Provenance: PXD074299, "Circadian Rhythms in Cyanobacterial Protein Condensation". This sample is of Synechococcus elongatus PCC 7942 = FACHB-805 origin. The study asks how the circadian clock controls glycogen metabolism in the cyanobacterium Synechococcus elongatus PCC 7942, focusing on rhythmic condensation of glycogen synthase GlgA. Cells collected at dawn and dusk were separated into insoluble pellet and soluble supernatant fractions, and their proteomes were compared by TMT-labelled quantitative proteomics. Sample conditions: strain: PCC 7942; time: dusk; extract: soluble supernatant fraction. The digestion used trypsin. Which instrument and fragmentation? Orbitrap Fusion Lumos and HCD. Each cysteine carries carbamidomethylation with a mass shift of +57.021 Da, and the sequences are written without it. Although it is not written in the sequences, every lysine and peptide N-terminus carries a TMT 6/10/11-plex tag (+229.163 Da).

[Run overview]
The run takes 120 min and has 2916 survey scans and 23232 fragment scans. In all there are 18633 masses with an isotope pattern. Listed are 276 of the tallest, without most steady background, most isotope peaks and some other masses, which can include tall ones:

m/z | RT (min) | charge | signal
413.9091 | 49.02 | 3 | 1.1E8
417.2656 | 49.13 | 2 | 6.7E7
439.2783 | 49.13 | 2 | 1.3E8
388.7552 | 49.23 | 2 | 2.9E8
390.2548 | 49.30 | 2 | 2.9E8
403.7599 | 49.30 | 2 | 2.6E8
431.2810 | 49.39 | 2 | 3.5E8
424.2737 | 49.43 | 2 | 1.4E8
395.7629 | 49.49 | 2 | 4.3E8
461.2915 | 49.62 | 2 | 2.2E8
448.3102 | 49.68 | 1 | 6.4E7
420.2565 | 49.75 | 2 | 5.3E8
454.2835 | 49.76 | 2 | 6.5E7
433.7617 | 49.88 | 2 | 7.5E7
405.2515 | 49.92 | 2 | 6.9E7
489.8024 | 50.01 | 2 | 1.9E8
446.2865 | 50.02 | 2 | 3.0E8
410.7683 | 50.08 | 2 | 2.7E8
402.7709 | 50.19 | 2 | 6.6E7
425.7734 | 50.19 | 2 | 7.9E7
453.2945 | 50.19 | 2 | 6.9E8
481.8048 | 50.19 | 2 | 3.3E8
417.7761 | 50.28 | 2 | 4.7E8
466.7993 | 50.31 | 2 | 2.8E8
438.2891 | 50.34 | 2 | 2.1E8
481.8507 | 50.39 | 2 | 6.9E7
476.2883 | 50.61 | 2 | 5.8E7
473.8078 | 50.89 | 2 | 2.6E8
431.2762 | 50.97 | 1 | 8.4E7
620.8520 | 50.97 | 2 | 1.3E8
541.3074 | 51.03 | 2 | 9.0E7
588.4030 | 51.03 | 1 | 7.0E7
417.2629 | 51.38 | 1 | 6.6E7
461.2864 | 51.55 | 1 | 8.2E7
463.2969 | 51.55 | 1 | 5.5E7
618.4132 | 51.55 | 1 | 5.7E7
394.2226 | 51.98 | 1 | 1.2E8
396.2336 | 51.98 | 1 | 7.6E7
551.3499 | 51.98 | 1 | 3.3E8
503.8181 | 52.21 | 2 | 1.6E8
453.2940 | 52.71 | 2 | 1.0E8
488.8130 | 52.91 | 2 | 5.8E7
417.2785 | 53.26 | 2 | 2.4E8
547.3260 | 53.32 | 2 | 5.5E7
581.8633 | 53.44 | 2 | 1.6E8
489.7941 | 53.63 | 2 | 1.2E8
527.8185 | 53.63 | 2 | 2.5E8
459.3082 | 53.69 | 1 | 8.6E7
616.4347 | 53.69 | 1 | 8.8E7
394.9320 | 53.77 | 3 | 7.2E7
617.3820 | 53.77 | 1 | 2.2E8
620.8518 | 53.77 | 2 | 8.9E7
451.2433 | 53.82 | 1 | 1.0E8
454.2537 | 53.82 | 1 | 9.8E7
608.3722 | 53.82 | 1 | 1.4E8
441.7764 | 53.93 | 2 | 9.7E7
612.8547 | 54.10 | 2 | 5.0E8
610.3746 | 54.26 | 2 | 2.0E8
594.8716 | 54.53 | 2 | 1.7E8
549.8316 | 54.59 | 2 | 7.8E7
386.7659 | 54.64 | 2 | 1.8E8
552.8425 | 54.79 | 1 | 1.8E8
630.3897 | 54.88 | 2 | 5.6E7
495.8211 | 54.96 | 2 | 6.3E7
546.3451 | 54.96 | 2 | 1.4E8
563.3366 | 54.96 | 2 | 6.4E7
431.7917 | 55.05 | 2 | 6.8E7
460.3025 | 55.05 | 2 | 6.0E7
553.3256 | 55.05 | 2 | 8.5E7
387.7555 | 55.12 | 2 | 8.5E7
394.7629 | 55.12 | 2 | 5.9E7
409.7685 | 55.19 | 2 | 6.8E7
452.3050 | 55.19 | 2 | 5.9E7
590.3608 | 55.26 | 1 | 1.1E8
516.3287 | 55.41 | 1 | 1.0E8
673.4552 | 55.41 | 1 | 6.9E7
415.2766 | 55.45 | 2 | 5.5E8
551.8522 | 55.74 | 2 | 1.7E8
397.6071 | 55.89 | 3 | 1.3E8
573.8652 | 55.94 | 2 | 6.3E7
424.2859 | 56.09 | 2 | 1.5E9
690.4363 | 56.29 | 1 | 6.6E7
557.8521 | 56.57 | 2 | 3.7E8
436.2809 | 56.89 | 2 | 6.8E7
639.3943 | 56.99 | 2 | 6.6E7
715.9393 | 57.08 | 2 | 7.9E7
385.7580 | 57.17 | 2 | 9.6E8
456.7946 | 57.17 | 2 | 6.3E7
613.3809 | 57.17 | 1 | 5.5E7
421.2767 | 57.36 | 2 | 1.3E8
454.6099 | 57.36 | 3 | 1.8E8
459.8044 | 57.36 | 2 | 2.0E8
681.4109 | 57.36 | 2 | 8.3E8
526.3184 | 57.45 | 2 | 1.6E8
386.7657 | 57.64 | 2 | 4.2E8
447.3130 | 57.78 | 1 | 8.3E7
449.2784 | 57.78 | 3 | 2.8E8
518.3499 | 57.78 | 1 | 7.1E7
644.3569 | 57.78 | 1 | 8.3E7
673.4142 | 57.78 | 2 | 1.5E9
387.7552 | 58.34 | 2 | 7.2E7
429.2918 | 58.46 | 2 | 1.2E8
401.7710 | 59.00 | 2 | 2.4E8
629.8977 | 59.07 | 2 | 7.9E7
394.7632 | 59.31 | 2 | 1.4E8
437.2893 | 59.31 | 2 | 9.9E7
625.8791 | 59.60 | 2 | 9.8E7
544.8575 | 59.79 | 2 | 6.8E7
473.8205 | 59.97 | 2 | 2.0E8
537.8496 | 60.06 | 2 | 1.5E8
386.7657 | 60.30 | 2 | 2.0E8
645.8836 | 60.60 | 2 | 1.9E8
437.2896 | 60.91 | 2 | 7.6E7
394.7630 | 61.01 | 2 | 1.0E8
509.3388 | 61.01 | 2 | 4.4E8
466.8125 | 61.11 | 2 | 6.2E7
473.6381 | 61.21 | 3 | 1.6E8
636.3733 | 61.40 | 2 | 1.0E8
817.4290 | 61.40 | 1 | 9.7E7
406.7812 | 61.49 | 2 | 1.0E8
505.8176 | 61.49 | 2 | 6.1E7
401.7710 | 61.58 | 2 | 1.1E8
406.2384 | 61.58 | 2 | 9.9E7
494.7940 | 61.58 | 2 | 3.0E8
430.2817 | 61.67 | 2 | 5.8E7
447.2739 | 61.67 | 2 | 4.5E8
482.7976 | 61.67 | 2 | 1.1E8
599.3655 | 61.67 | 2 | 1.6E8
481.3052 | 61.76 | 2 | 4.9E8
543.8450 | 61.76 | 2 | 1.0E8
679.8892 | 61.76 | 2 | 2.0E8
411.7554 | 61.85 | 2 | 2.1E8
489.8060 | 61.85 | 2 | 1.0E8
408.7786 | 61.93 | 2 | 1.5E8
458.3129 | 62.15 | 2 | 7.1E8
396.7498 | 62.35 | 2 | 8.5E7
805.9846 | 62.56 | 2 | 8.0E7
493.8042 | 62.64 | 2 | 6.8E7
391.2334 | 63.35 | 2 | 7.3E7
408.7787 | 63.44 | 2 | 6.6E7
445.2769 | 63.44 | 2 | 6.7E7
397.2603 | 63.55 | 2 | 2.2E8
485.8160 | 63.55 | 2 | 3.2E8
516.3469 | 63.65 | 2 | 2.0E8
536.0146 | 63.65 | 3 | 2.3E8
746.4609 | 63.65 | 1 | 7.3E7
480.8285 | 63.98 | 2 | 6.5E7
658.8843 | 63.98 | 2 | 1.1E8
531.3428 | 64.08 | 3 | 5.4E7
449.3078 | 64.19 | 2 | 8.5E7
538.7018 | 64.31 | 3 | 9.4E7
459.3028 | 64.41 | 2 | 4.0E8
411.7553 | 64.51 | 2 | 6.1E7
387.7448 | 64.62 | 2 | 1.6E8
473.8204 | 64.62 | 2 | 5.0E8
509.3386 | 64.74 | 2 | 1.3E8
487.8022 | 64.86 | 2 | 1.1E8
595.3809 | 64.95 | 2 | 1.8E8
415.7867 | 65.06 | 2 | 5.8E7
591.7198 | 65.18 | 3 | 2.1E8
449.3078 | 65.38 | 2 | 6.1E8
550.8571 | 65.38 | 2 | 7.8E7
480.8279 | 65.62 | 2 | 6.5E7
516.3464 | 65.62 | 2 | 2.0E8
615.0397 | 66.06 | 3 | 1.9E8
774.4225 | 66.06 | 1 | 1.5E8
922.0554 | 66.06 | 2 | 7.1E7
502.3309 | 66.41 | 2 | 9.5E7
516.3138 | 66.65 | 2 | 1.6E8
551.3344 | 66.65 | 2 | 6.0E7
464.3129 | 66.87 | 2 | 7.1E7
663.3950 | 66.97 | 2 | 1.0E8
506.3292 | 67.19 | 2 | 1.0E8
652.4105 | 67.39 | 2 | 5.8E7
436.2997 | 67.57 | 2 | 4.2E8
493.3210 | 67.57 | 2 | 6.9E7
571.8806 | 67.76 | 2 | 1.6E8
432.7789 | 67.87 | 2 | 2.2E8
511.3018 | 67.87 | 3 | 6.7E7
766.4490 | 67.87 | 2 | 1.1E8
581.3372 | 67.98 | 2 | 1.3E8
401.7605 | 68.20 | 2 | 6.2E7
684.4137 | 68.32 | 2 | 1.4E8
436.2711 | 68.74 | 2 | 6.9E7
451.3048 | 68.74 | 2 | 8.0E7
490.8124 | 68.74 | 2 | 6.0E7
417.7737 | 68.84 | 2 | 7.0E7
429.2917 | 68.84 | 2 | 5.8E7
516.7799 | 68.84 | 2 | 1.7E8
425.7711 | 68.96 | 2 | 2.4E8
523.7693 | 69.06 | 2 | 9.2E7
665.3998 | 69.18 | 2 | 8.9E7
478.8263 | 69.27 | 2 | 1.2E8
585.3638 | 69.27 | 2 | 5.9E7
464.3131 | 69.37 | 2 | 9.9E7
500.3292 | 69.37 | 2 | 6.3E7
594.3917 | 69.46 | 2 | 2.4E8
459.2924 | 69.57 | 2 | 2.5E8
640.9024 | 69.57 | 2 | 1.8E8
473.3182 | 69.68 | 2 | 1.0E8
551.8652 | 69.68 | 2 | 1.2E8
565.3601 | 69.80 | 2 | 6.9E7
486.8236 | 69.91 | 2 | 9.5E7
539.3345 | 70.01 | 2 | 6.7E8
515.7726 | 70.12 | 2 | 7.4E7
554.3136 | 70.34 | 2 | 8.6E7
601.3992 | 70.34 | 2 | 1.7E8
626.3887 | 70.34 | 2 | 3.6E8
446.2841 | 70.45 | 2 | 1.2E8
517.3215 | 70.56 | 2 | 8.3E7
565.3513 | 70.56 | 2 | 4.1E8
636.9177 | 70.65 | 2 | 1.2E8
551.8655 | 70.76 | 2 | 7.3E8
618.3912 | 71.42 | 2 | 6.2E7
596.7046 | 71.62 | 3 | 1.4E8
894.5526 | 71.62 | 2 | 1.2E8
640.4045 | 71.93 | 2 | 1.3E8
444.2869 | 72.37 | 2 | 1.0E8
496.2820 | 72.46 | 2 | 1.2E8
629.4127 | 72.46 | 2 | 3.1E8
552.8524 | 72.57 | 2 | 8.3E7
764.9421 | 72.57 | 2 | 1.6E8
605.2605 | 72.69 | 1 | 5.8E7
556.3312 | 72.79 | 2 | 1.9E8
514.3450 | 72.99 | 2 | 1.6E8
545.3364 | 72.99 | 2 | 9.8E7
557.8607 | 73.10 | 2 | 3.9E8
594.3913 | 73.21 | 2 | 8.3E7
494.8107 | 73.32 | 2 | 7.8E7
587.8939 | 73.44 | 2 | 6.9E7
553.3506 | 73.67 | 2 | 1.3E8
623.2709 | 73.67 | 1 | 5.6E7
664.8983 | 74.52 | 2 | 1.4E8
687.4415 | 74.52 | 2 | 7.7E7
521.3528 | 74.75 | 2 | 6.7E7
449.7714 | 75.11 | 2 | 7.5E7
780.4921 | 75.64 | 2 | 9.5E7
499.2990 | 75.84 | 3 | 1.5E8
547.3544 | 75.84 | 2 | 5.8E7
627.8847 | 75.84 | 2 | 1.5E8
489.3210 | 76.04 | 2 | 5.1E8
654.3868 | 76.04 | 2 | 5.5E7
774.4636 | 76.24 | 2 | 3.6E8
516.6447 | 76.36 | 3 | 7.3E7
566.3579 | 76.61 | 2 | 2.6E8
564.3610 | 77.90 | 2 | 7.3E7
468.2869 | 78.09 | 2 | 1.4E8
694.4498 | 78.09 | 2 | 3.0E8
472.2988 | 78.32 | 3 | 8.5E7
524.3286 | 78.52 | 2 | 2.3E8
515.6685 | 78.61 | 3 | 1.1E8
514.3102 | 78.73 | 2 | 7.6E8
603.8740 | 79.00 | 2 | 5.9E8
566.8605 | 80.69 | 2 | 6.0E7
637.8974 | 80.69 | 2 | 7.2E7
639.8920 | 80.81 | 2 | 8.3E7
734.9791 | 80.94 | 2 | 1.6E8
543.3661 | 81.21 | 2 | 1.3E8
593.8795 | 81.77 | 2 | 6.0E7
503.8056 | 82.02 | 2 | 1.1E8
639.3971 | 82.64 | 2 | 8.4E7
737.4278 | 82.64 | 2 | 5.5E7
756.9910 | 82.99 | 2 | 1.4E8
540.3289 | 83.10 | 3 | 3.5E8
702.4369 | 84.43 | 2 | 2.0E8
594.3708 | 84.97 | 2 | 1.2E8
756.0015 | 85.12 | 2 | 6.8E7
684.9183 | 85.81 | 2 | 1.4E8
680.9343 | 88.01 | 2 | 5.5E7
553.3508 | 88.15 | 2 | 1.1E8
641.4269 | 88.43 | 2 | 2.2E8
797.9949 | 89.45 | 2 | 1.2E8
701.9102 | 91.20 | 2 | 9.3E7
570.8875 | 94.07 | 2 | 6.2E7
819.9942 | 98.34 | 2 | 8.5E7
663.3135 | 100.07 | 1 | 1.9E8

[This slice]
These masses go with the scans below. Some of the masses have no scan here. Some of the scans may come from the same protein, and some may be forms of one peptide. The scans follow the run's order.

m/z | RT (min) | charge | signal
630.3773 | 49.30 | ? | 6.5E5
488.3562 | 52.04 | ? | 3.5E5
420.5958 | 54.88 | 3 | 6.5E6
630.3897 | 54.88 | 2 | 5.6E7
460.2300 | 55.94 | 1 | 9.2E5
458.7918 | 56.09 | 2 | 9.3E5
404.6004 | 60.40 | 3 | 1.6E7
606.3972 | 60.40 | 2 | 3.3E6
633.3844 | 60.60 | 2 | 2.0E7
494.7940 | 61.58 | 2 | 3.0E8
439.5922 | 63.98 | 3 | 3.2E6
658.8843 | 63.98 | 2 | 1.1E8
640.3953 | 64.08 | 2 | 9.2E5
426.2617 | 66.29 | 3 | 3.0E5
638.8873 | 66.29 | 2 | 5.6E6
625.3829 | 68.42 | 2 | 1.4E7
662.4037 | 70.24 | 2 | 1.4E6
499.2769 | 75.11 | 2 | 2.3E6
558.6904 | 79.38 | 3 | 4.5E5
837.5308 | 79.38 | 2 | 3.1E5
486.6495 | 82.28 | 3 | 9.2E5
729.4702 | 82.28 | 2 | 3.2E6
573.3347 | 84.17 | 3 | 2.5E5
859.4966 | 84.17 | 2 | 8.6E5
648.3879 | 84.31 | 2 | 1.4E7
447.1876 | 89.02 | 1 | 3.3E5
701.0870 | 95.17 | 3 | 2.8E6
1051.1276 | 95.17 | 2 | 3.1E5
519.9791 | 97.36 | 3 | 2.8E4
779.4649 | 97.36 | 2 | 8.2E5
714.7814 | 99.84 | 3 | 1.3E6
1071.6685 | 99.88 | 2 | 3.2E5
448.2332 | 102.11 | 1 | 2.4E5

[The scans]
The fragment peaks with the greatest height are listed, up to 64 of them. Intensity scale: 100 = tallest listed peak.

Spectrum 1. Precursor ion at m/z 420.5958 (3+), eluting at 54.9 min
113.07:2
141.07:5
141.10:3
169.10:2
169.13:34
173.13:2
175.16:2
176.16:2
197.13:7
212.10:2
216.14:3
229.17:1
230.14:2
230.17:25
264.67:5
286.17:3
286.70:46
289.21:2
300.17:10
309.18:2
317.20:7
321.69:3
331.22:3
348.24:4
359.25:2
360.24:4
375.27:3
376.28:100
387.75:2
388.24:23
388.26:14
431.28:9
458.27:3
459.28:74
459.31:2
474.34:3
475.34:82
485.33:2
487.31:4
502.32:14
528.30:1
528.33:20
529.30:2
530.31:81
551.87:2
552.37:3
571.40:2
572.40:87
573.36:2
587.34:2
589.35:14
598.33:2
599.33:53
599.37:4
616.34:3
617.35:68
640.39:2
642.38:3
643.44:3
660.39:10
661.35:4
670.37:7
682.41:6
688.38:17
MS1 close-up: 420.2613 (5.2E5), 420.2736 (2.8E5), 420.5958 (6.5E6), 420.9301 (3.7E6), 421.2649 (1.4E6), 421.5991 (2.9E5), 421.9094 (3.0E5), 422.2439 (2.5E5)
Fragment assignments: 376.28 y1, 475.34 y2, 572.40 y3, 286.70 y3++, 643.44 y4, 317.20 b1, 388.24 b2, 459.28 b3, 530.31 b4, 617.35 b5, 688.38 b6, 359.25 y1-NH3, 599.33 b5-H2O, 670.37 b6-H2O, 289.21 a1, 360.24 a2, 431.28 a3, 502.32 a4, 589.35 a5, 660.39 a6, 141.10 int AP-CO, 169.10 int AP, 169.13 int PV-CO, 197.13 int PV, 230.17 cleaved tag
Candidate peptides:
* SAAASAPVK [0.99]
Source protein: Single-stranded DNA-binding protein (Synpcc7942_0079, Q31S58)

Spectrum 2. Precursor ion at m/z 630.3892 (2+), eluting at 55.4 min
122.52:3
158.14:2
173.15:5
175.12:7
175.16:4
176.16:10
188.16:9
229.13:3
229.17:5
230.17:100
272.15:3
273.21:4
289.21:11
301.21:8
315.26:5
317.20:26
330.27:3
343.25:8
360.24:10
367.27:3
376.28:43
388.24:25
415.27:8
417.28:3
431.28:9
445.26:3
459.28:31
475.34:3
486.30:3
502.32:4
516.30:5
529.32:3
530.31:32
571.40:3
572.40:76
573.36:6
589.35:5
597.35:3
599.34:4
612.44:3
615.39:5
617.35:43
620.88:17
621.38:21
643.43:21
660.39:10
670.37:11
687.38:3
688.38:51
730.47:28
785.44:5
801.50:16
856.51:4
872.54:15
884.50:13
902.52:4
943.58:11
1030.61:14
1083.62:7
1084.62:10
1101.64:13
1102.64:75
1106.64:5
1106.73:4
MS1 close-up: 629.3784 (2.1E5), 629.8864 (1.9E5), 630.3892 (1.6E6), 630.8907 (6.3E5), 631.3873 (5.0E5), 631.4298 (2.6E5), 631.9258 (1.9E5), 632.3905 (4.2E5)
The same neutral mass as scan 1, in a different charge state. The peaks in common include that scan's b3, b4, b5, b6, y1, y2, y3 and y4.
Fragment assignments: 376.28 y1, 475.34 y2, 572.40 y3, 643.43 y4, 730.47 y5, 801.50 y6, 872.54 y7, 943.58 y8, 317.20 b1, 388.24 b2, 459.28 b3, 530.31 b4, 617.35 b5, 688.38 b6, 785.44 b7, 884.50 b8, 599.34 b5-H2O, 670.37 b6-H2O, 289.21 a1, 360.24 a2, 431.28 a3, 502.32 a4, 589.35 a5, 660.39 a6, 856.51 a8, 621.38 prec-H2O++, 230.17 cleaved tag
Candidate peptides:
* SAAASAPVK [0.99]
Source protein: Single-stranded DNA-binding protein (Synpcc7942_0079, Q31S58)

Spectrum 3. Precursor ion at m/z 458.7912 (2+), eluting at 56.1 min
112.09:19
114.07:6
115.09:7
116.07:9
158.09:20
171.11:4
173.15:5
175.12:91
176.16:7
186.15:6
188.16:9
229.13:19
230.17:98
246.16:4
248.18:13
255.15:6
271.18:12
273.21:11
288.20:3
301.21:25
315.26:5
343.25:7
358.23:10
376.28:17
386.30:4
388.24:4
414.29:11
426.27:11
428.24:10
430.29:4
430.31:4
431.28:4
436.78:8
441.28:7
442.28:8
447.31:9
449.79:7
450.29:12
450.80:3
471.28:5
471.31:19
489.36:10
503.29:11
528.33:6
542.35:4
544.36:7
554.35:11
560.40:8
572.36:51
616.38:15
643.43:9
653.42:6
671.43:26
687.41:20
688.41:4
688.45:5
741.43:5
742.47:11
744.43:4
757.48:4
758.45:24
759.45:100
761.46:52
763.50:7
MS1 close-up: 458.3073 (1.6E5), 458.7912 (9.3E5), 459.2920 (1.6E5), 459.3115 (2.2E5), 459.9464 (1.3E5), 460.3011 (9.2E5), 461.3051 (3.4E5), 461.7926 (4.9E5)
Fragment assignments: 175.12 y1, 246.16 y2, 503.29 y5, 616.38 y6, 301.21 b1, 414.29 b2, 471.31 b3, 572.36 b4, 671.43 b5, 158.09 y1-NH3, 229.13 y2-NH3, 554.35 b4-H2O, 653.42 b5-H2O, 273.21 a1, 386.30 a2, 544.36 a4, 643.43 a5, 449.79 prec-H2O++, 112.09 Imm-R-NH3, 230.17 cleaved tag
Candidate peptides:
* ALGTVAR [0.95]
Source protein: Phosphoenolpyruvate carboxylase (ppc, P06516)

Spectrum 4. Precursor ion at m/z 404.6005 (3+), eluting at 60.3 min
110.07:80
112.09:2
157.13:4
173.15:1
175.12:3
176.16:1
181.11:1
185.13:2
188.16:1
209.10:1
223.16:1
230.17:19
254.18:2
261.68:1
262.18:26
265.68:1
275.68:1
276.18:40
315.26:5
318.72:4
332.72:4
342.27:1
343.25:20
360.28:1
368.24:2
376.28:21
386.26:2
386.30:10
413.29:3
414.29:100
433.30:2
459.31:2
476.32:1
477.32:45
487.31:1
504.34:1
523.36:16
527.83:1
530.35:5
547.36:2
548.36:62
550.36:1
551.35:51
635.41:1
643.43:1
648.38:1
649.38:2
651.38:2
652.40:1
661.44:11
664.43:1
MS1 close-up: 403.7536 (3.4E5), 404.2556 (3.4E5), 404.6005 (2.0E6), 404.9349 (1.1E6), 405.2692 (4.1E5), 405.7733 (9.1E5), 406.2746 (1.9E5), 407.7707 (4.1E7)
Fragment assignments: 376.28 y1, 477.32 y2, 548.36 y3, 661.44 y4, 343.25 b1, 414.29 b2, 551.35 b3, 276.18 b3++, 664.43 b4, 332.72 b4++, 368.24 b5++, 459.31 y2-H2O, 530.35 y3-H2O, 265.68 y3-H2O++, 643.43 y4-H2O, 315.26 a1, 386.30 a2, 523.36 a3, 157.13 int LA-CO, 181.11 int AH-CO, 185.13 int LA, 209.10 int AH, 110.07 Imm-H, 230.17 cleaved tag
Candidate peptides:
* LAHLATK [0.99]
Source protein: Signal recognition particle receptor FtsY (ftsY, Q31KB7)

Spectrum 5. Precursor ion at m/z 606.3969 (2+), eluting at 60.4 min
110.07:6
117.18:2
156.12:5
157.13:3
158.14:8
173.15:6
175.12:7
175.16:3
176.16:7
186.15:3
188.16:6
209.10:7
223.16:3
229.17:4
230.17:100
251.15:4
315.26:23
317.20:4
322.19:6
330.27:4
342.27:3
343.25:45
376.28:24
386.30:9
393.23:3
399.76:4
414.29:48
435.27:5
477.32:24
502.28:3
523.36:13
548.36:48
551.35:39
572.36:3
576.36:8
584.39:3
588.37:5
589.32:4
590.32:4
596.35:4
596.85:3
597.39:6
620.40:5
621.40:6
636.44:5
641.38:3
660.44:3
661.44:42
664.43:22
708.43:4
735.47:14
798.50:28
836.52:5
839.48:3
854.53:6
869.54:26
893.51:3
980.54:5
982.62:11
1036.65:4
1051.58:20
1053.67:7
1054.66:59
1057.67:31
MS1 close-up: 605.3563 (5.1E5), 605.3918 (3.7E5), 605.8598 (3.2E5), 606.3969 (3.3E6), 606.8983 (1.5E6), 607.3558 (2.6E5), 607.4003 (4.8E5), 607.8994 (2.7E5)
The same neutral mass as scan 4, at another charge and at about the same time. The peaks in common include scan 4's b1, b2, b3, b4, y1, y2, y3 and y4.
Fragment assignments: 376.28 y1, 477.32 y2, 548.36 y3, 661.44 y4, 798.50 y5, 399.76 y5++, 869.54 y6, 435.27 y6++, 343.25 b1, 414.29 b2, 551.35 b3, 664.43 b4, 735.47 b5, 836.52 b6, 315.26 a1, 386.30 a2, 523.36 a3, 636.44 a4, 597.39 prec-H2O++, 209.10 int AH, 223.16 int HL-CO, 251.15 int HL, 322.19 int AHL, 393.23 int AHLA, 110.07 Imm-H, 230.17 cleaved tag
Candidate peptides:
* LAHLATK [0.99]
Source protein: Signal recognition particle receptor FtsY (ftsY, Q31KB7)

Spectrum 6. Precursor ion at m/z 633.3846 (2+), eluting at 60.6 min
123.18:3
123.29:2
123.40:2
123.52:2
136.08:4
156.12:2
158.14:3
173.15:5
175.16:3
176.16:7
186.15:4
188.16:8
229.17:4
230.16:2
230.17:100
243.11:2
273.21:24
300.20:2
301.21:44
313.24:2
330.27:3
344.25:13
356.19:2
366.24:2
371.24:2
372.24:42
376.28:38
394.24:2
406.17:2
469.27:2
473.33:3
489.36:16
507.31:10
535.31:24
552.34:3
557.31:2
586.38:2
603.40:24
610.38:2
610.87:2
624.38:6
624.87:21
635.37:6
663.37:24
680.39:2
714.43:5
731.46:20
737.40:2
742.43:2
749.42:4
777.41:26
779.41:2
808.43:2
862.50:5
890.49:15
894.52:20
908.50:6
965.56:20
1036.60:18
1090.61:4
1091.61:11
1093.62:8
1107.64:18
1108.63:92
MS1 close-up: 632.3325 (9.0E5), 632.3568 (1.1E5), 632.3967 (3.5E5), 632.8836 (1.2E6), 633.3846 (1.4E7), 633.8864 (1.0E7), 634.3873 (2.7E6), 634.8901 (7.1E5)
Fragment assignments: 376.28 y1, 489.36 y2, 603.40 y3, 731.46 y4, 894.52 y5, 965.56 y6, 301.21 b1, 372.24 b2, 535.31 b3, 663.37 b4, 777.41 b5, 890.49 b6, 586.38 y3-NH3, 714.43 y4-NH3, 273.21 a1, 344.25 a2, 507.31 a3, 635.37 a4, 749.42 a5, 862.50 a6, 624.38 prec-H2O++, 624.87 prec-NH3++, 243.11 int QN, 356.19 int QNL, 406.17 int YQN, 136.08 Imm-Y, 230.17 cleaved tag
Candidate peptides:
* AAYQNLK [0.99]
Source protein: Signal recognition particle receptor FtsY (ftsY, Q31KB7)

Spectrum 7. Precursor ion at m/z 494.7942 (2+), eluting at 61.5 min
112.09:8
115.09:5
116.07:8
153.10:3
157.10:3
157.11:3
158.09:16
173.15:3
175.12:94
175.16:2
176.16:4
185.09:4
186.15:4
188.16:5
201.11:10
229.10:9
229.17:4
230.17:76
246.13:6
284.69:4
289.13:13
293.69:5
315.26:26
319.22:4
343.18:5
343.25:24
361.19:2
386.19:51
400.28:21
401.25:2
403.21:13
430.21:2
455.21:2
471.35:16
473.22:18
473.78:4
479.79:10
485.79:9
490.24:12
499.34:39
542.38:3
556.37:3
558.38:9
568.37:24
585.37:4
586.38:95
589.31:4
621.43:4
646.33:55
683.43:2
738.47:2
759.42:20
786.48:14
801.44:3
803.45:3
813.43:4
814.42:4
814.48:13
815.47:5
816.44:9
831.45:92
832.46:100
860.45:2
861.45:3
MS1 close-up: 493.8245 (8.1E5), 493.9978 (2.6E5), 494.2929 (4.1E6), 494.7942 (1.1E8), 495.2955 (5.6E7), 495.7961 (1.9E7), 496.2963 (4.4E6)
Fragment assignments: 175.12 y1, 403.21 y3, 490.24 y4, 589.31 y5, 646.33 y6, 343.25 b1, 400.28 b2, 499.34 b3, 586.38 b4, 683.43 b5, 157.11 y1-H2O, 158.09 y1-NH3, 289.13 y2-NH3, 386.19 y3-NH3, 473.22 y4-NH3, 568.37 b4-H2O, 315.26 a1, 471.35 a3, 558.38 a4, 485.79 prec-H2O++, 157.10 int GV, 185.09 int SP, 201.11 int PM-CO, 229.10 int PM, 112.09 Imm-R-NH3, 230.17 cleaved tag
Candidate peptides:
* IGVSPMR [0.99]
Source protein: Protein GrpE (grpE, Q59984)

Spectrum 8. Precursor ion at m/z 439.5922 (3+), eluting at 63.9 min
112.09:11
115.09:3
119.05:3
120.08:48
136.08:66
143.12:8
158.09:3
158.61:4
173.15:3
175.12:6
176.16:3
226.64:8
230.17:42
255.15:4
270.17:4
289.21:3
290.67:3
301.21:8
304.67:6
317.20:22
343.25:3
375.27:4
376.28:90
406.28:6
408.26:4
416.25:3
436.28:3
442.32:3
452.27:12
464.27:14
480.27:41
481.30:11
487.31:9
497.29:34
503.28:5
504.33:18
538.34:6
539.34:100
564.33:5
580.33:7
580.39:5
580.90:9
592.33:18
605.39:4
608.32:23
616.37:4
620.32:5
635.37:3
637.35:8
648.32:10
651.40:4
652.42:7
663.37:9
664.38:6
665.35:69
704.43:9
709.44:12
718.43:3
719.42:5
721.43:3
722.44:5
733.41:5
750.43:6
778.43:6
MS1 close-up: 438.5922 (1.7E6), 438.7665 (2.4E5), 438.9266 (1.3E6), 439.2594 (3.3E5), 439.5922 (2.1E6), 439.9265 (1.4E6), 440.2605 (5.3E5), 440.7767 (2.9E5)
Fragment assignments: 376.28 y1, 539.34 y2, 270.17 y2++, 652.42 y3, 709.44 y4, 317.20 b1, 480.27 b2, 608.32 b3, 665.35 b4, 778.43 b5, 648.32 b4-NH3, 289.21 a1, 452.27 a2, 580.33 a3, 637.35 a4, 750.43 a5, 136.08 Imm-Y, 230.17 cleaved tag
Candidate peptides:
* SYQGLYK [0.99]
Source protein: Protein GrpE (grpE, Q59984)
Probably co-isolated: AYQAFQK (3+, m/z 438.59): 464.27 b2, 504.33 y2, 592.33 b3, 651.40 y3, 663.37 b4, 722.44 y4

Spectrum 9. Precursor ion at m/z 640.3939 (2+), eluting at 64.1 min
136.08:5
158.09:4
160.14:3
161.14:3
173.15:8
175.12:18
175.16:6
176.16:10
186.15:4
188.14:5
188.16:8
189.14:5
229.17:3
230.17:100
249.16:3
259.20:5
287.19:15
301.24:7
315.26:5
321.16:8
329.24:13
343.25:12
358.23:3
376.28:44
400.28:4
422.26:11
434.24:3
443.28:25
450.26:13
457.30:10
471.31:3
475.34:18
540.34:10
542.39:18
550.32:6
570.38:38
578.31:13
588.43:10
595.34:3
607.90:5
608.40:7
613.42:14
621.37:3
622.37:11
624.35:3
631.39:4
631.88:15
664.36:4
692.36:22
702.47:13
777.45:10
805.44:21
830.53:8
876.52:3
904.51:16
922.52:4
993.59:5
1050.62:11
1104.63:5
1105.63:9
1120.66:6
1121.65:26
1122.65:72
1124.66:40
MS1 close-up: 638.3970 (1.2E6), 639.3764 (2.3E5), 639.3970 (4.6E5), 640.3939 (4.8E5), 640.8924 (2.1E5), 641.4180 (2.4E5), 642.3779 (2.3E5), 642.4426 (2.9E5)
Fragment assignments: 376.28 y1, 475.34 y2, 588.43 y3, 702.47 y4, 830.53 y5, 993.59 y6, 287.19 b1, 450.26 b2, 578.31 b3, 692.36 b4, 805.44 b5, 904.51 b6, 259.20 a1, 422.26 a2, 550.32 a3, 664.36 a4, 777.45 a5, 876.52 a6, 631.39 prec-H2O++, 631.88 prec-NH3++, 136.08 Imm-Y, 230.17 cleaved tag
Candidate peptides:
* GYQNLVK [0.99]
Source protein: DNA polymerase III, alpha subunit / Intein (Synpcc7942_2199, Q31L40)

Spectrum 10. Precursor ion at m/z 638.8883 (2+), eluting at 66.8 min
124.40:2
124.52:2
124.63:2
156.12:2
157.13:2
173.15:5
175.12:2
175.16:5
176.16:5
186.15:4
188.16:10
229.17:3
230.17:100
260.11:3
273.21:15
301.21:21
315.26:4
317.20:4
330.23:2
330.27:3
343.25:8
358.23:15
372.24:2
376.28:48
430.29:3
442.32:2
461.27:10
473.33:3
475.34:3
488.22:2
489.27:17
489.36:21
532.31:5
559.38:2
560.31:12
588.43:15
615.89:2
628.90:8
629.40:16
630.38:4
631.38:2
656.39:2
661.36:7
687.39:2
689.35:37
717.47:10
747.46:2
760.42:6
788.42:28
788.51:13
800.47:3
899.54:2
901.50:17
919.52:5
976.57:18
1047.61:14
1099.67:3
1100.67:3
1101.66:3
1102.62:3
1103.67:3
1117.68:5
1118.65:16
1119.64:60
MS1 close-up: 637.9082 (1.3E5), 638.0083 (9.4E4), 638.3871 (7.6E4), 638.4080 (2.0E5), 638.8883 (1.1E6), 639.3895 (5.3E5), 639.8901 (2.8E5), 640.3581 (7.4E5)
Fragment assignments: 376.28 y1, 489.36 y2, 588.43 y3, 717.47 y4, 788.51 y5, 976.57 y7, 301.21 b1, 358.23 b2, 489.27 b3, 560.31 b4, 689.35 b5, 788.42 b6, 901.50 b7, 273.21 a1, 330.23 a2, 461.27 a3, 532.31 a4, 661.36 a5, 760.42 a6, 260.11 int GMA, 230.17 cleaved tag
Candidate peptides:
* AGMAEVIK [0.99]
Source protein: 3-dehydroquinate synthase (aroB, Q5N3D4)

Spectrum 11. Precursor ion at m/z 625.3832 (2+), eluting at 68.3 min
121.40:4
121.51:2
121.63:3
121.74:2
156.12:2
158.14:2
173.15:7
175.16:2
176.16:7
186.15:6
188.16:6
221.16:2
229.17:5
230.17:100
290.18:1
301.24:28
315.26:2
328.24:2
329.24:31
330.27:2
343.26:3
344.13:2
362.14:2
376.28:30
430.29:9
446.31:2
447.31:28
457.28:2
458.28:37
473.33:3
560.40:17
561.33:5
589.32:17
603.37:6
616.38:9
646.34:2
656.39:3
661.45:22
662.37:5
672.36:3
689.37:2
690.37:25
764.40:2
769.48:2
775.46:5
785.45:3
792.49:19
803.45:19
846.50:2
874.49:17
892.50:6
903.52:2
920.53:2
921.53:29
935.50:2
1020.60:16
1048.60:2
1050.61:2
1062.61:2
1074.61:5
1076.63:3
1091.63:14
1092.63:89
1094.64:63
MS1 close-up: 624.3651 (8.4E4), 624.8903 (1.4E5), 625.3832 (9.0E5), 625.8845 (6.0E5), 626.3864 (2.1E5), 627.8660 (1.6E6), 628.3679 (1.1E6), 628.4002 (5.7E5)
Fragment assignments: 376.28 y1, 447.31 y2, 560.40 y3, 661.45 y4, 792.49 y5, 921.53 y6, 329.24 b1, 458.28 b2, 589.32 b3, 690.37 b4, 803.45 b5, 874.49 b6, 775.46 y5-NH3, 903.52 y6-H2O, 672.36 b4-H2O, 785.45 b5-H2O, 301.24 a1, 430.29 a2, 561.33 a3, 662.37 a4, 846.50 a6, 616.38 prec-H2O++, 344.13 int EMT-H2O, 362.14 int EMT, 230.17 cleaved tag
Candidate peptides:
* VEMTLAK [0.99]
Source protein: Phosphoenolpyruvate carboxylase (ppc, P06516)

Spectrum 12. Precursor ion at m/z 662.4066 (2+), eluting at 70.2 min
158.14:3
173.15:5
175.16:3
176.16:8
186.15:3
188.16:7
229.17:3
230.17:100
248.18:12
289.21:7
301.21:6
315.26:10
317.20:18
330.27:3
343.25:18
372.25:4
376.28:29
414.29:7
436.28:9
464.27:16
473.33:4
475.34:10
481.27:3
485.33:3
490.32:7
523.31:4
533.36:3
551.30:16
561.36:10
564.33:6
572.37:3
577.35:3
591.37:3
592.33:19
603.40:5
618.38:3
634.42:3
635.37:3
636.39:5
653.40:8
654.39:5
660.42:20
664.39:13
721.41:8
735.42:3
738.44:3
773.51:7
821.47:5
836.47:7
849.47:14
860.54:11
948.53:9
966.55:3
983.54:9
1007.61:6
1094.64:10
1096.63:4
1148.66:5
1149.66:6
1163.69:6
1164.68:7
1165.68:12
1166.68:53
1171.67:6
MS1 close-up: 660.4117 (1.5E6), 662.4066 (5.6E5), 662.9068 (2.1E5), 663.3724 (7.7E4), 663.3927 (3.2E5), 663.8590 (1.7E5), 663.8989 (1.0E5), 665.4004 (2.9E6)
Fragment assignments: 376.28 y1, 475.34 y2, 603.40 y3, 660.42 y4, 773.51 y5, 860.54 y6, 1007.61 y7, 317.20 b1, 464.27 b2, 551.30 b3, 664.39 b4, 721.41 b5, 849.47 b6, 948.53 b7, 289.21 a1, 436.28 a2, 523.31 a3, 636.39 a4, 821.47 a6, 653.40 prec-H2O++, 230.17 cleaved tag
Candidate peptides:
* SFSLGQVK [0.99]
Source protein: ATPase (Synpcc7942_0181, Q31RV6)

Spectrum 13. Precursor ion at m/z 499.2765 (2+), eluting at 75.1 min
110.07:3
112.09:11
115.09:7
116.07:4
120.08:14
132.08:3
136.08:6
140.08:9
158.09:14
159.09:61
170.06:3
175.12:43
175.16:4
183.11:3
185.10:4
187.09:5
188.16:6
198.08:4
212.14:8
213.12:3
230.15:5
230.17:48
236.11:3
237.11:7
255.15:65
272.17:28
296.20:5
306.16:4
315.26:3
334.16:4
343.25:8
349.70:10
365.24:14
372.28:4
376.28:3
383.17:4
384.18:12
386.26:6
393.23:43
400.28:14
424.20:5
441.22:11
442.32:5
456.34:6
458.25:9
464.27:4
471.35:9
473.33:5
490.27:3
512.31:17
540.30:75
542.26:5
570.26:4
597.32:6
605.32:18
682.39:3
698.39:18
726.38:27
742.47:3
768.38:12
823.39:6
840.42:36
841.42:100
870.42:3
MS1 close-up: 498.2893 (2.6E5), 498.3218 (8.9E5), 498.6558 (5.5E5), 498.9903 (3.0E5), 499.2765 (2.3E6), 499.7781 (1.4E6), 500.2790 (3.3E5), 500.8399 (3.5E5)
Fragment assignments: -
Candidate peptides: no confident match

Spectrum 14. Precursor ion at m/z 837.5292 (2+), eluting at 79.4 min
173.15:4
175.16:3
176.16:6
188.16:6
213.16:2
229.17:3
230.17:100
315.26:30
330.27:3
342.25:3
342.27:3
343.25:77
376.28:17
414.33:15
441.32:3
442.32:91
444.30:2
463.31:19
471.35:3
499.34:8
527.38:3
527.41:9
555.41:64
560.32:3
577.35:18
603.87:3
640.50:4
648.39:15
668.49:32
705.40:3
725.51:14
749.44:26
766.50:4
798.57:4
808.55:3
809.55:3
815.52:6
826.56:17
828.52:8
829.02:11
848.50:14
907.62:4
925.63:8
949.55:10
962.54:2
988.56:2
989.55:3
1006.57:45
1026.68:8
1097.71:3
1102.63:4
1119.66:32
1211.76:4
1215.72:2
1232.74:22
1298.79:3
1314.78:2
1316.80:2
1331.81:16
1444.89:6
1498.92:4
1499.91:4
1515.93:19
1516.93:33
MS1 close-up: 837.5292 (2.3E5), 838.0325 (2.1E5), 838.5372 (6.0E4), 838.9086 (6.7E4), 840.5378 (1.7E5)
Fragment assignments: 376.28 y1, 463.31 y2, 577.35 y3, 648.39 y4, 749.44 y5, 848.50 y6, 949.55 y7, 1006.57 y8, 1119.66 y9, 1232.74 y10, 1331.81 y11, 343.25 b1, 442.32 b2, 555.41 b3, 668.49 b4, 725.51 b5, 826.56 b6, 925.63 b7, 1026.68 b8, 1097.71 b9, 1211.76 b10, 1298.79 b11, 988.56 y8-H2O, 989.55 y8-NH3, 1102.63 y9-NH3, 1215.72 y10-NH3, 1314.78 y11-NH3, 808.55 b6-H2O, 907.62 b7-H2O, 315.26 a1, 414.33 a2, 527.41 a3, 640.50 a4, 798.57 a6, 828.52 prec-H2O++, 829.02 prec-NH3++, 213.16 int VI, 230.17 cleaved tag, 809.55 b6-H2O iso1
Candidate peptides:
* LVILGTVTANSK [0.99]
Source protein: Protochlorophyllide reductase (SEA0022, Q935X4)

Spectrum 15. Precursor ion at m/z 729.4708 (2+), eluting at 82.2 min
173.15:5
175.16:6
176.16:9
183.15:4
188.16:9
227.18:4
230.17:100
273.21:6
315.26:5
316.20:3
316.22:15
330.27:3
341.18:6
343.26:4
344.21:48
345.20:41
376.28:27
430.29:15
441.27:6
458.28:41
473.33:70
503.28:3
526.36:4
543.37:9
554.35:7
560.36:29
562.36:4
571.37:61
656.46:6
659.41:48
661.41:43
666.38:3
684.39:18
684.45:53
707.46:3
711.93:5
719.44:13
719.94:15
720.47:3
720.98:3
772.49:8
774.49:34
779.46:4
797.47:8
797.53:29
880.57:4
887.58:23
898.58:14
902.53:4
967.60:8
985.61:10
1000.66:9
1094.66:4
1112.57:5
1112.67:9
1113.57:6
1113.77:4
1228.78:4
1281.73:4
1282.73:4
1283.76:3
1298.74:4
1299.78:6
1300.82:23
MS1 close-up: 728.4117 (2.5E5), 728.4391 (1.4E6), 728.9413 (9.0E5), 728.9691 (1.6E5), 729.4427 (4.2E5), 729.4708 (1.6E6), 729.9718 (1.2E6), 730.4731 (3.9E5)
Fragment assignments: 376.28 y1, 473.33 y2, 560.36 y3, 661.41 y4, 774.49 y5, 887.58 y6, 1000.66 y7, 345.20 b1, 458.28 b2, 571.37 b3, 684.45 b4, 797.53 b5, 898.58 b6, 985.61 b7, 880.57 b6-H2O, 967.60 b7-H2O, 430.29 a2, 543.37 a3, 656.46 a4, 720.47 prec-H2O++, 227.18 int LL, 230.17 cleaved tag, 720.98 prec-H2O++ iso1
Candidate peptides:
* DLLLLTSPK [0.99]
Source protein: DNA 3'-5' helicase (Synpcc7942_1157, Q31P32)

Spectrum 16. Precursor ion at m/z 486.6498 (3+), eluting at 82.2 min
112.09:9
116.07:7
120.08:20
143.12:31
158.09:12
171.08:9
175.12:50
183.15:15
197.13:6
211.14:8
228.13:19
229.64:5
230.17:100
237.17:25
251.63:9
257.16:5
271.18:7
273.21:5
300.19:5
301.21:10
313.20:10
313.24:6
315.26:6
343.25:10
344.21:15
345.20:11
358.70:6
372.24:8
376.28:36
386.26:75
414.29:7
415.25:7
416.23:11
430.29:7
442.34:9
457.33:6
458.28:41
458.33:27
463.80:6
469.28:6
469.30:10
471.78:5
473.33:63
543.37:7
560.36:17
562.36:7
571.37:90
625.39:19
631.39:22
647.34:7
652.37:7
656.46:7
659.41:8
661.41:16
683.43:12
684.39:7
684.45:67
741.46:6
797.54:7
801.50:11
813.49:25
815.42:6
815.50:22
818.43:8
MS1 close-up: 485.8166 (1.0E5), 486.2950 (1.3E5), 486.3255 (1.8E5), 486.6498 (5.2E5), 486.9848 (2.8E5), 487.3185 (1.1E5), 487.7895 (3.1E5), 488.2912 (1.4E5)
Same neutral mass as scan 15, in a different charge state and at about the same time. Recurring here: that scan's b2, b3, b4, b5, y1, y2, y3 and y4.
Fragment assignments: 376.28 y1, 473.33 y2, 237.17 y2++, 560.36 y3, 661.41 y4, 345.20 b1, 458.28 b2, 571.37 b3, 684.45 b4, 797.54 b5, 430.29 a2, 543.37 a3, 656.46 a4, 230.17 cleaved tag
Candidate peptides:
* DLLLLTSPK [0.99]
Source protein: DNA 3'-5' helicase (Synpcc7942_1157, Q31P32)

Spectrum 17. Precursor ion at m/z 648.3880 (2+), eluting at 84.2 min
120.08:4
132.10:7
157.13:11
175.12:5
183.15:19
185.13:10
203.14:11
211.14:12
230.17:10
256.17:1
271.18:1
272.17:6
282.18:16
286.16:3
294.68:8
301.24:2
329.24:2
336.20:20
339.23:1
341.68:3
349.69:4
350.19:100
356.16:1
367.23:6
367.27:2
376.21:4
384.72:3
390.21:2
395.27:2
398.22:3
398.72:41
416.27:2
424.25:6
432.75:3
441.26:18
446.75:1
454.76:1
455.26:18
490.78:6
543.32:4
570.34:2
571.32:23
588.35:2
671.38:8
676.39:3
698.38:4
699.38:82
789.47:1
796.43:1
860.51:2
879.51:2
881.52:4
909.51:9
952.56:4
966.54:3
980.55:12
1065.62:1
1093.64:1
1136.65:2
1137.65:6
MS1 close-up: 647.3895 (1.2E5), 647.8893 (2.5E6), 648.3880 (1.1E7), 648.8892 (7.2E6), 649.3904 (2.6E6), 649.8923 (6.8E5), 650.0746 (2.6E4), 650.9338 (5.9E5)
Fragment assignments: 132.10 y1, 203.14 y2, 367.23 b1, 424.25 b2, 571.32 b3, 699.38 b4, 796.43 b5, 398.72 b5++, 909.51 b6, 455.26 b6++, 980.55 b7, 490.78 b7++, 1093.64 b8, 185.13 y2-H2O, 390.21 b5-NH3++, 446.75 b6-NH3++, 339.23 a1, 543.32 a3, 671.38 a4, 881.52 a6, 952.56 a7, 183.15 int PL-CO, 211.14 int PL, 256.17 int ALA, 282.18 int PLA, 395.27 int PLAL, 120.08 Imm-F, 230.17 cleaved tag
Candidate peptides:
* HGFQPLALAI [0.98]
Source protein: Long-chain acyl-[acyl-carrier-protein] reductase (Synpcc7942_1594, Q54765)

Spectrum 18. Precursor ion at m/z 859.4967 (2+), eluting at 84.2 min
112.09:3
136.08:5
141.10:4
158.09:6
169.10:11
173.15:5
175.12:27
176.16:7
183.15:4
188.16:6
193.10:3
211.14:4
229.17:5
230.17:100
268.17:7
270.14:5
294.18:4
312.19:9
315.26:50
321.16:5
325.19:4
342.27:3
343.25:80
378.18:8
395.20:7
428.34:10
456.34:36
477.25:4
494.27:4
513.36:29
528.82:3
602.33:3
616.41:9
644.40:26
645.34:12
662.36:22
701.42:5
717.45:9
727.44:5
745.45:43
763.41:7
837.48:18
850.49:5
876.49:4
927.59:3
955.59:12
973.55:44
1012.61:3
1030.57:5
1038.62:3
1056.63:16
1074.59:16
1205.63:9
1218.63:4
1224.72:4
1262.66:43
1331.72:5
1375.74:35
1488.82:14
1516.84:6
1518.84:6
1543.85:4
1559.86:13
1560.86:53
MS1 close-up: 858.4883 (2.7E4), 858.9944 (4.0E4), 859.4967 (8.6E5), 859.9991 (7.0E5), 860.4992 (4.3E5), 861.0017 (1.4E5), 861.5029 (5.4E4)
Fragment assignments: 175.12 y1, 395.20 y3, 494.27 y4, 662.36 y6, 763.41 y7, 876.49 y8, 973.55 y9, 1074.59 y10, 1205.63 y11, 1262.66 y12, 1375.74 y13, 343.25 b1, 456.34 b2, 513.36 b3, 644.40 b4, 745.45 b5, 955.59 b7, 1056.63 b8, 1224.72 b10, 158.09 y1-NH3, 321.16 y2-NH3, 378.18 y3-NH3, 477.25 y4-NH3, 645.34 y6-NH3, 727.44 b5-H2O, 1038.62 b8-H2O, 315.26 a1, 428.34 a2, 616.41 a4, 717.45 a5, 927.59 a7, 850.49 prec-H2O++, 141.10 int PA-CO, 169.10 int PA, 183.15 int PL-CO, 211.14 int PL, 268.17 int PAV, 270.14 int TPA, 294.18 int TPL-H2O, 312.19 int TPL, 325.19 int PAVG, 112.09 Imm-R-NH3, 136.08 Imm-Y, 230.17 cleaved tag
Candidate peptides:
* LLGMTPLTPAVGYR [0.99]
Source protein: BioF2-like acetyltransferase domain-containing protein (Synpcc7942_1187, Q31P02)

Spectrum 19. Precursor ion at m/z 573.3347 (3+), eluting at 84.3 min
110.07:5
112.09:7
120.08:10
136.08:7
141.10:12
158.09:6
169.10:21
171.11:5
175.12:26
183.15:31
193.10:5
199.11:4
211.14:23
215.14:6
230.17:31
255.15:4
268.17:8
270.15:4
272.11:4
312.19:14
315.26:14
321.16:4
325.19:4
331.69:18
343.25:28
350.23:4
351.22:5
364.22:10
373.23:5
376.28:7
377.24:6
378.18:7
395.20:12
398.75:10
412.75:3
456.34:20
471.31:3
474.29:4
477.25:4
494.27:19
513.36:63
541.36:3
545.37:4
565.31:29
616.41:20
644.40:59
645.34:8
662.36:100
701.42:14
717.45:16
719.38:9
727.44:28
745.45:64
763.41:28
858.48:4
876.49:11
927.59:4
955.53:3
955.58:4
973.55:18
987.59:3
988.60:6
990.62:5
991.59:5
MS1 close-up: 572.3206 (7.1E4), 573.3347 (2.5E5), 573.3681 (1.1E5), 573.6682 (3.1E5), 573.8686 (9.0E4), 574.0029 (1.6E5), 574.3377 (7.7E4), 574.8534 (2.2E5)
The same neutral mass as scan 18, in a different charge state and at about the same time. Recurring here: that scan's b7, y1, y3, y4, y6, y7, y8 and y9.
Fragment assignments: 175.12 y1, 395.20 y3, 494.27 y4, 565.31 y5, 662.36 y6, 331.69 y6++, 763.41 y7, 876.49 y8, 973.55 y9, 343.25 b1, 456.34 b2, 513.36 b3, 644.40 b4, 745.45 b5, 955.58 b7, 158.09 y1-NH3, 321.16 y2-NH3, 378.18 y3-NH3, 477.25 y4-NH3, 645.34 y6-NH3, 858.48 y8-H2O, 955.53 y9-H2O, 727.44 b5-H2O, 315.26 a1, 616.41 a4, 717.45 a5, 927.59 a7, 141.10 int PA-CO, 169.10 int PA, 171.11 int LG, 183.15 int PL-CO, 199.11 int TP, 211.14 int PL, 215.14 int LT, 268.17 int PAV, 270.15 int TPA, 312.19 int TPL, 325.19 int PAVG, 112.09 Imm-R-NH3, 136.08 Imm-Y, 230.17 cleaved tag
Candidate peptides:
* LLGMTPLTPAVGYR [0.99]
Source protein: BioF2-like acetyltransferase domain-containing protein (Synpcc7942_1187, Q31P02)

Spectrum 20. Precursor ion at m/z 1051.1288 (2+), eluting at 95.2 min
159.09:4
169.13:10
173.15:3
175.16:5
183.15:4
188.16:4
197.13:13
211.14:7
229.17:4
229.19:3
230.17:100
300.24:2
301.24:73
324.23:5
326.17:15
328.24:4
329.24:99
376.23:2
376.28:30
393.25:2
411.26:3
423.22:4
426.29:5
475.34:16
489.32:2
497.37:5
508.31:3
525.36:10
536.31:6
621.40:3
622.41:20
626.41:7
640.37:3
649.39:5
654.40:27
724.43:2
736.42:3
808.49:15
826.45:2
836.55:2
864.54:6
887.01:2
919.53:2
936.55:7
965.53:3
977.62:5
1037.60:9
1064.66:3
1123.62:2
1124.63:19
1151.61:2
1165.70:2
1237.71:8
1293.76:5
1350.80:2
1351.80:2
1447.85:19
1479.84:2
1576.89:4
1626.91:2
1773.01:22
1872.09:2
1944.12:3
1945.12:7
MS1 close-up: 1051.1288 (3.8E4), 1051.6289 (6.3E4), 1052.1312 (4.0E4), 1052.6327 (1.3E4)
Fragment assignments: 376.28 y1, 475.34 y2, 622.41 y3, 808.49 y4, 936.55 y5, 1037.60 y6, 1124.63 y7, 1237.71 y8, 1350.80 y9, 1447.85 y10, 724.43 y10++, 1576.89 y11, 1773.01 y13, 887.01 y13++, 329.24 b1, 426.29 b2, 525.36 b3, 654.40 b4, 864.54 b6, 977.62 b7, 1064.66 b8, 1165.70 b9, 1293.76 b10, 1479.84 b11, 1626.91 b12, 919.53 y5-NH3, 301.24 a1, 497.37 a3, 626.41 a4, 836.55 a6, 169.13 int PV-CO, 183.15 int PL-CO, 197.13 int PV, 211.14 int PL, 324.23 int PLL, 326.17 int PVE, 411.26 int PLLS, 423.22 int PVEP, 536.31 int PVEPL, 640.37 int PLLSTQ, 649.39 int PVEPLL, 159.09 Imm-W, 230.17 cleaved tag, 1351.80 y9 iso1
Candidate peptides:
* VPVEPLLSTQWFVK [0.99]
Source protein: Valine--tRNA ligase (valS, Q5N3J4)

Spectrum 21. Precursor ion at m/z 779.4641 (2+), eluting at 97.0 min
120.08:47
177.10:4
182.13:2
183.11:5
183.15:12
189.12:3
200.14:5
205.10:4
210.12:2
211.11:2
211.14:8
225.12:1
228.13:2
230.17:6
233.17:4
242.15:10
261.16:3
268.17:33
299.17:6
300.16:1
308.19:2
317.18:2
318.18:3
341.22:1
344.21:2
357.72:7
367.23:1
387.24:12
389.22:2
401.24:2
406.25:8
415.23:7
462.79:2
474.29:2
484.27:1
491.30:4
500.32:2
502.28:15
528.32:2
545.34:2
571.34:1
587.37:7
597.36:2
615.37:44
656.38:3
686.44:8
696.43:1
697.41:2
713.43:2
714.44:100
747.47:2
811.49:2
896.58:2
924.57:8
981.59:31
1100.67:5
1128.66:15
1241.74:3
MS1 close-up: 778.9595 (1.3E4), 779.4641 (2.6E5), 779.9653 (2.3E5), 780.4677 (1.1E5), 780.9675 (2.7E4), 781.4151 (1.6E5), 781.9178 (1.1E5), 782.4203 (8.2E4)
Fragment assignments: 189.12 y2, 317.18 y3, 344.21 b1, 401.24 b2, 502.28 b3, 615.37 b4, 714.44 b5, 811.49 b6, 924.57 b7, 981.59 b8, 1128.66 b9, 1241.74 b10, 299.17 y3-H2O, 300.16 y3-NH3, 484.27 b3-H2O, 597.36 b4-H2O, 696.43 b5-H2O, 697.41 b5-NH3, 474.29 a3, 587.37 a4, 686.44 a5, 896.58 a7, 1100.67 a9, 177.10 int GF-CO, 183.15 int PL-CO, 200.14 int QV-CO, 205.10 int GF, 211.14 int PL, 228.13 int QV, 233.17 int FL-CO, 242.15 int LQ, 261.16 int FL, 268.17 int PLG, 318.18 int LGF, 341.22 int LQV, 367.23 int VPLG, 389.22 int FLQ, 415.23 int PLGF, 528.32 int PLGFL, 656.38 int PLGFLQ, 120.08 Imm-F, 230.17 cleaved tag
Candidate peptides:
* NGTIVPLGFLQVA [0.99]
Source protein: Phosphoenolpyruvate carboxylase (ppc, P06516)

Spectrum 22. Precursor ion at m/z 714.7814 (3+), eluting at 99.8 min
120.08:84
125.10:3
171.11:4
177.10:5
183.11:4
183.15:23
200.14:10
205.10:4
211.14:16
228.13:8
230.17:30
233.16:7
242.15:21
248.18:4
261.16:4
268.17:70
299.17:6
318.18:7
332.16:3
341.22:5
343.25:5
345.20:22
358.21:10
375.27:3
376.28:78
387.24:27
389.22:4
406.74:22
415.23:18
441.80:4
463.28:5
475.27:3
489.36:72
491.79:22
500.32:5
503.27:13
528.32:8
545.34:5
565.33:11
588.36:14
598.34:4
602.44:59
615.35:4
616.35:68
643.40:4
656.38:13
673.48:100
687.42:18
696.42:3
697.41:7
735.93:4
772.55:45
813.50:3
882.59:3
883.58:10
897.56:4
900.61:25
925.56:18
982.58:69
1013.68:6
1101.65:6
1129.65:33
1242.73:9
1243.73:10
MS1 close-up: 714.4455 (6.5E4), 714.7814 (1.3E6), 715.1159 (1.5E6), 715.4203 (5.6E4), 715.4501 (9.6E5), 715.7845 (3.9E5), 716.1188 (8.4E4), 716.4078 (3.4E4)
Fragment assignments: 376.28 y1, 489.36 y2, 602.44 y3, 673.48 y4, 772.55 y5, 900.61 y6, 1013.68 y7, 345.20 b1, 503.27 b3, 616.35 b4, 925.56 b7, 982.58 b8, 1129.65 b9, 1242.73 b10, 883.58 y6-NH3, 598.34 b4-H2O, 697.41 b5-H2O, 475.27 a3, 588.36 a4, 897.56 a7, 1101.65 a9, 171.11 int LG, 177.10 int GF-CO, 183.15 int PL-CO, 200.14 int QV-CO, 205.10 int GF, 211.14 int PL, 228.13 int QV, 233.16 int FL-CO, 242.15 int LQ, 261.16 int FL, 268.17 int PLG, 299.17 int QVA, 318.18 int LGF, 341.22 int LQV, 389.22 int FLQ, 415.23 int PLGF, 528.32 int PLGFL, 656.38 int PLGFLQ, 120.08 Imm-F, 230.17 cleaved tag, 1243.73 b10 iso1
Candidate peptides:
* N[+0.9840]GTIVPLGFLQVALLK [0.99]
Source protein: Phosphoenolpyruvate carboxylase (ppc, P06516)

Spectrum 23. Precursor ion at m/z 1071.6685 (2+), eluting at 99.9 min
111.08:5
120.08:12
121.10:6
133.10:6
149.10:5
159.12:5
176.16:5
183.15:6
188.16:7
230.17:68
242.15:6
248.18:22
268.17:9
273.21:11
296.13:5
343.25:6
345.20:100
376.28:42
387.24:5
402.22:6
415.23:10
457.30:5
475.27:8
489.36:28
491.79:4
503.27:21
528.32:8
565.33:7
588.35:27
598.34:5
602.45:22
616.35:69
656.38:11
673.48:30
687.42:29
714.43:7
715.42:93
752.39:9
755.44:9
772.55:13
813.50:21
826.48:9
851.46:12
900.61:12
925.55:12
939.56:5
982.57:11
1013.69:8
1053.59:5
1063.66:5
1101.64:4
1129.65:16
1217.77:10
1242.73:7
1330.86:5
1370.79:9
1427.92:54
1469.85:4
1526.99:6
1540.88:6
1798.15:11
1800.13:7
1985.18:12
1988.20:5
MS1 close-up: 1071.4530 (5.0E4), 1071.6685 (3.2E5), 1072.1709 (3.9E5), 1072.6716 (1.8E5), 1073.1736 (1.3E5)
Same neutral mass as scan 22, in a different charge state and at about the same time. Shared peaks include scan 22's b10, y1, y2, y3, y4, y5, y6 and y7.
Fragment assignments: 376.28 y1, 489.36 y2, 602.45 y3, 673.48 y4, 772.55 y5, 900.61 y6, 1013.69 y7, 1330.86 y10, 1427.92 y11, 1526.99 y12, 1798.15 y15, 345.20 b1, 402.22 b2, 503.27 b3, 616.35 b4, 715.42 b5, 925.55 b7, 1129.65 b9, 1242.73 b10, 1370.79 b11, 1469.85 b12, 1540.88 b13, 598.34 b4-H2O, 475.27 a3, 588.35 a4, 687.42 a5, 1101.64 a9, 242.15 int LQ, 268.17 int PLG, 415.23 int PLGF, 528.32 int PLGFL, 656.38 int PLGFLQ, 120.08 Imm-F, 230.17 cleaved tag
Candidate peptides:
* N[+0.9840]GTIVPLGFLQVALLK [0.99]
Source protein: Phosphoenolpyruvate carboxylase (ppc, P06516)

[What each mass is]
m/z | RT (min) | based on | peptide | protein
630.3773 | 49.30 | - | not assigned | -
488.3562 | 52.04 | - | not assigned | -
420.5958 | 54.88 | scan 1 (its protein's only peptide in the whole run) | SAAASAPVK | Single-stranded DNA-binding protein (Q31S58) (rests on one peptide)
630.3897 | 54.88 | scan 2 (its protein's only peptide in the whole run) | SAAASAPVK | Single-stranded DNA-binding protein (Q31S58) (rests on one peptide)
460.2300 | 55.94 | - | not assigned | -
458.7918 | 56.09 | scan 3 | ALGTVAR | ppc
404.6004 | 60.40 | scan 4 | LAHLATK | ftsY
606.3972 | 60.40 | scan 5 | LAHLATK | ftsY
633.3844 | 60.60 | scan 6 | AAYQNLK | ftsY
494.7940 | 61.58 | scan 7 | IGVSPMR | grpE
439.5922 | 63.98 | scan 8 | SYQGLYK | grpE
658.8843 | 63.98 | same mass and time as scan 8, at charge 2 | SYQGLYK | grpE
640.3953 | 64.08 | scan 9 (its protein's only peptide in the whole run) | GYQNLVK | DNA polymerase III, alpha subunit / Intein (Q31L40) (rests on one peptide)
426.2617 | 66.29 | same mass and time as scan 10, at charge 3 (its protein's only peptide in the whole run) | AGMAEVIK | aroB (rests on one peptide)
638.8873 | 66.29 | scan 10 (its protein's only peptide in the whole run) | AGMAEVIK | aroB (rests on one peptide)
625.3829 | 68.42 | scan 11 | VEMTLAK | ppc
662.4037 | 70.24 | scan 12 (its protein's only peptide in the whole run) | SFSLGQVK | ATPase (Q31RV6) (rests on one peptide)
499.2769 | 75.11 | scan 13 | not assigned | -
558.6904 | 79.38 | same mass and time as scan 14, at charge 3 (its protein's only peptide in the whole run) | LVILGTVTANSK | Protochlorophyllide reductase (Q935X4) (rests on one peptide)
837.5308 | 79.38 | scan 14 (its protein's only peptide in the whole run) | LVILGTVTANSK | Protochlorophyllide reductase (Q935X4) (rests on one peptide)
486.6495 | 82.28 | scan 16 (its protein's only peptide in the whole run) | DLLLLTSPK | DNA 3'-5' helicase (Q31P32) (rests on one peptide)
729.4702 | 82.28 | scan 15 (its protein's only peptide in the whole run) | DLLLLTSPK | DNA 3'-5' helicase (Q31P32) (rests on one peptide)
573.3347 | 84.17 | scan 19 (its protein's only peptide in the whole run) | LLGMTPLTPAVGYR | BioF2-like acetyltransferase domain-containing protein (Q31P02) (rests on one peptide)
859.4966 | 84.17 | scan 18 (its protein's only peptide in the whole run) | LLGMTPLTPAVGYR | BioF2-like acetyltransferase domain-containing protein (Q31P02) (rests on one peptide)
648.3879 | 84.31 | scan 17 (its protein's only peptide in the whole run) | HGFQPLALAI | Synpcc7942_1594 (rests on one peptide)
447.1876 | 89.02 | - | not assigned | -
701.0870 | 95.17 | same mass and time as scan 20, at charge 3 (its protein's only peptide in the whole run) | VPVEPLLSTQWFVK | valS (rests on one peptide)
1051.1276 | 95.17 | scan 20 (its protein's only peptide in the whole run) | VPVEPLLSTQWFVK | valS (rests on one peptide)
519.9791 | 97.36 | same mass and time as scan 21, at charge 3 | NGTIVPLGFLQVA | ppc
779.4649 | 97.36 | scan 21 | NGTIVPLGFLQVA | ppc
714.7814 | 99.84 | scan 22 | N[+0.9840]GTIVPLGFLQVALLK | ppc
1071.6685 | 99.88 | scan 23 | N[+0.9840]GTIVPLGFLQVALLK | ppc
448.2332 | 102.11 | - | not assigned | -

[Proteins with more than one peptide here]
- Scans 3, 11, 21, 22 and 23: 4 peptides of Phosphoenolpyruvate carboxylase (ppc, P06516). These scans cover residues 716-722, 925-931 and 995-1010 of its 1053 residues.
- Scans 4, 5 and 6: 2 peptides of Signal recognition particle receptor FtsY (ftsY, Q31KB7). These scans cover residues 74-80 and 335-341 of its 518 residues.
- Scans 7 and 8: 2 peptides of Protein GrpE (grpE, Q59984). These scans cover residues 124-130 and 139-145 of its 207 residues.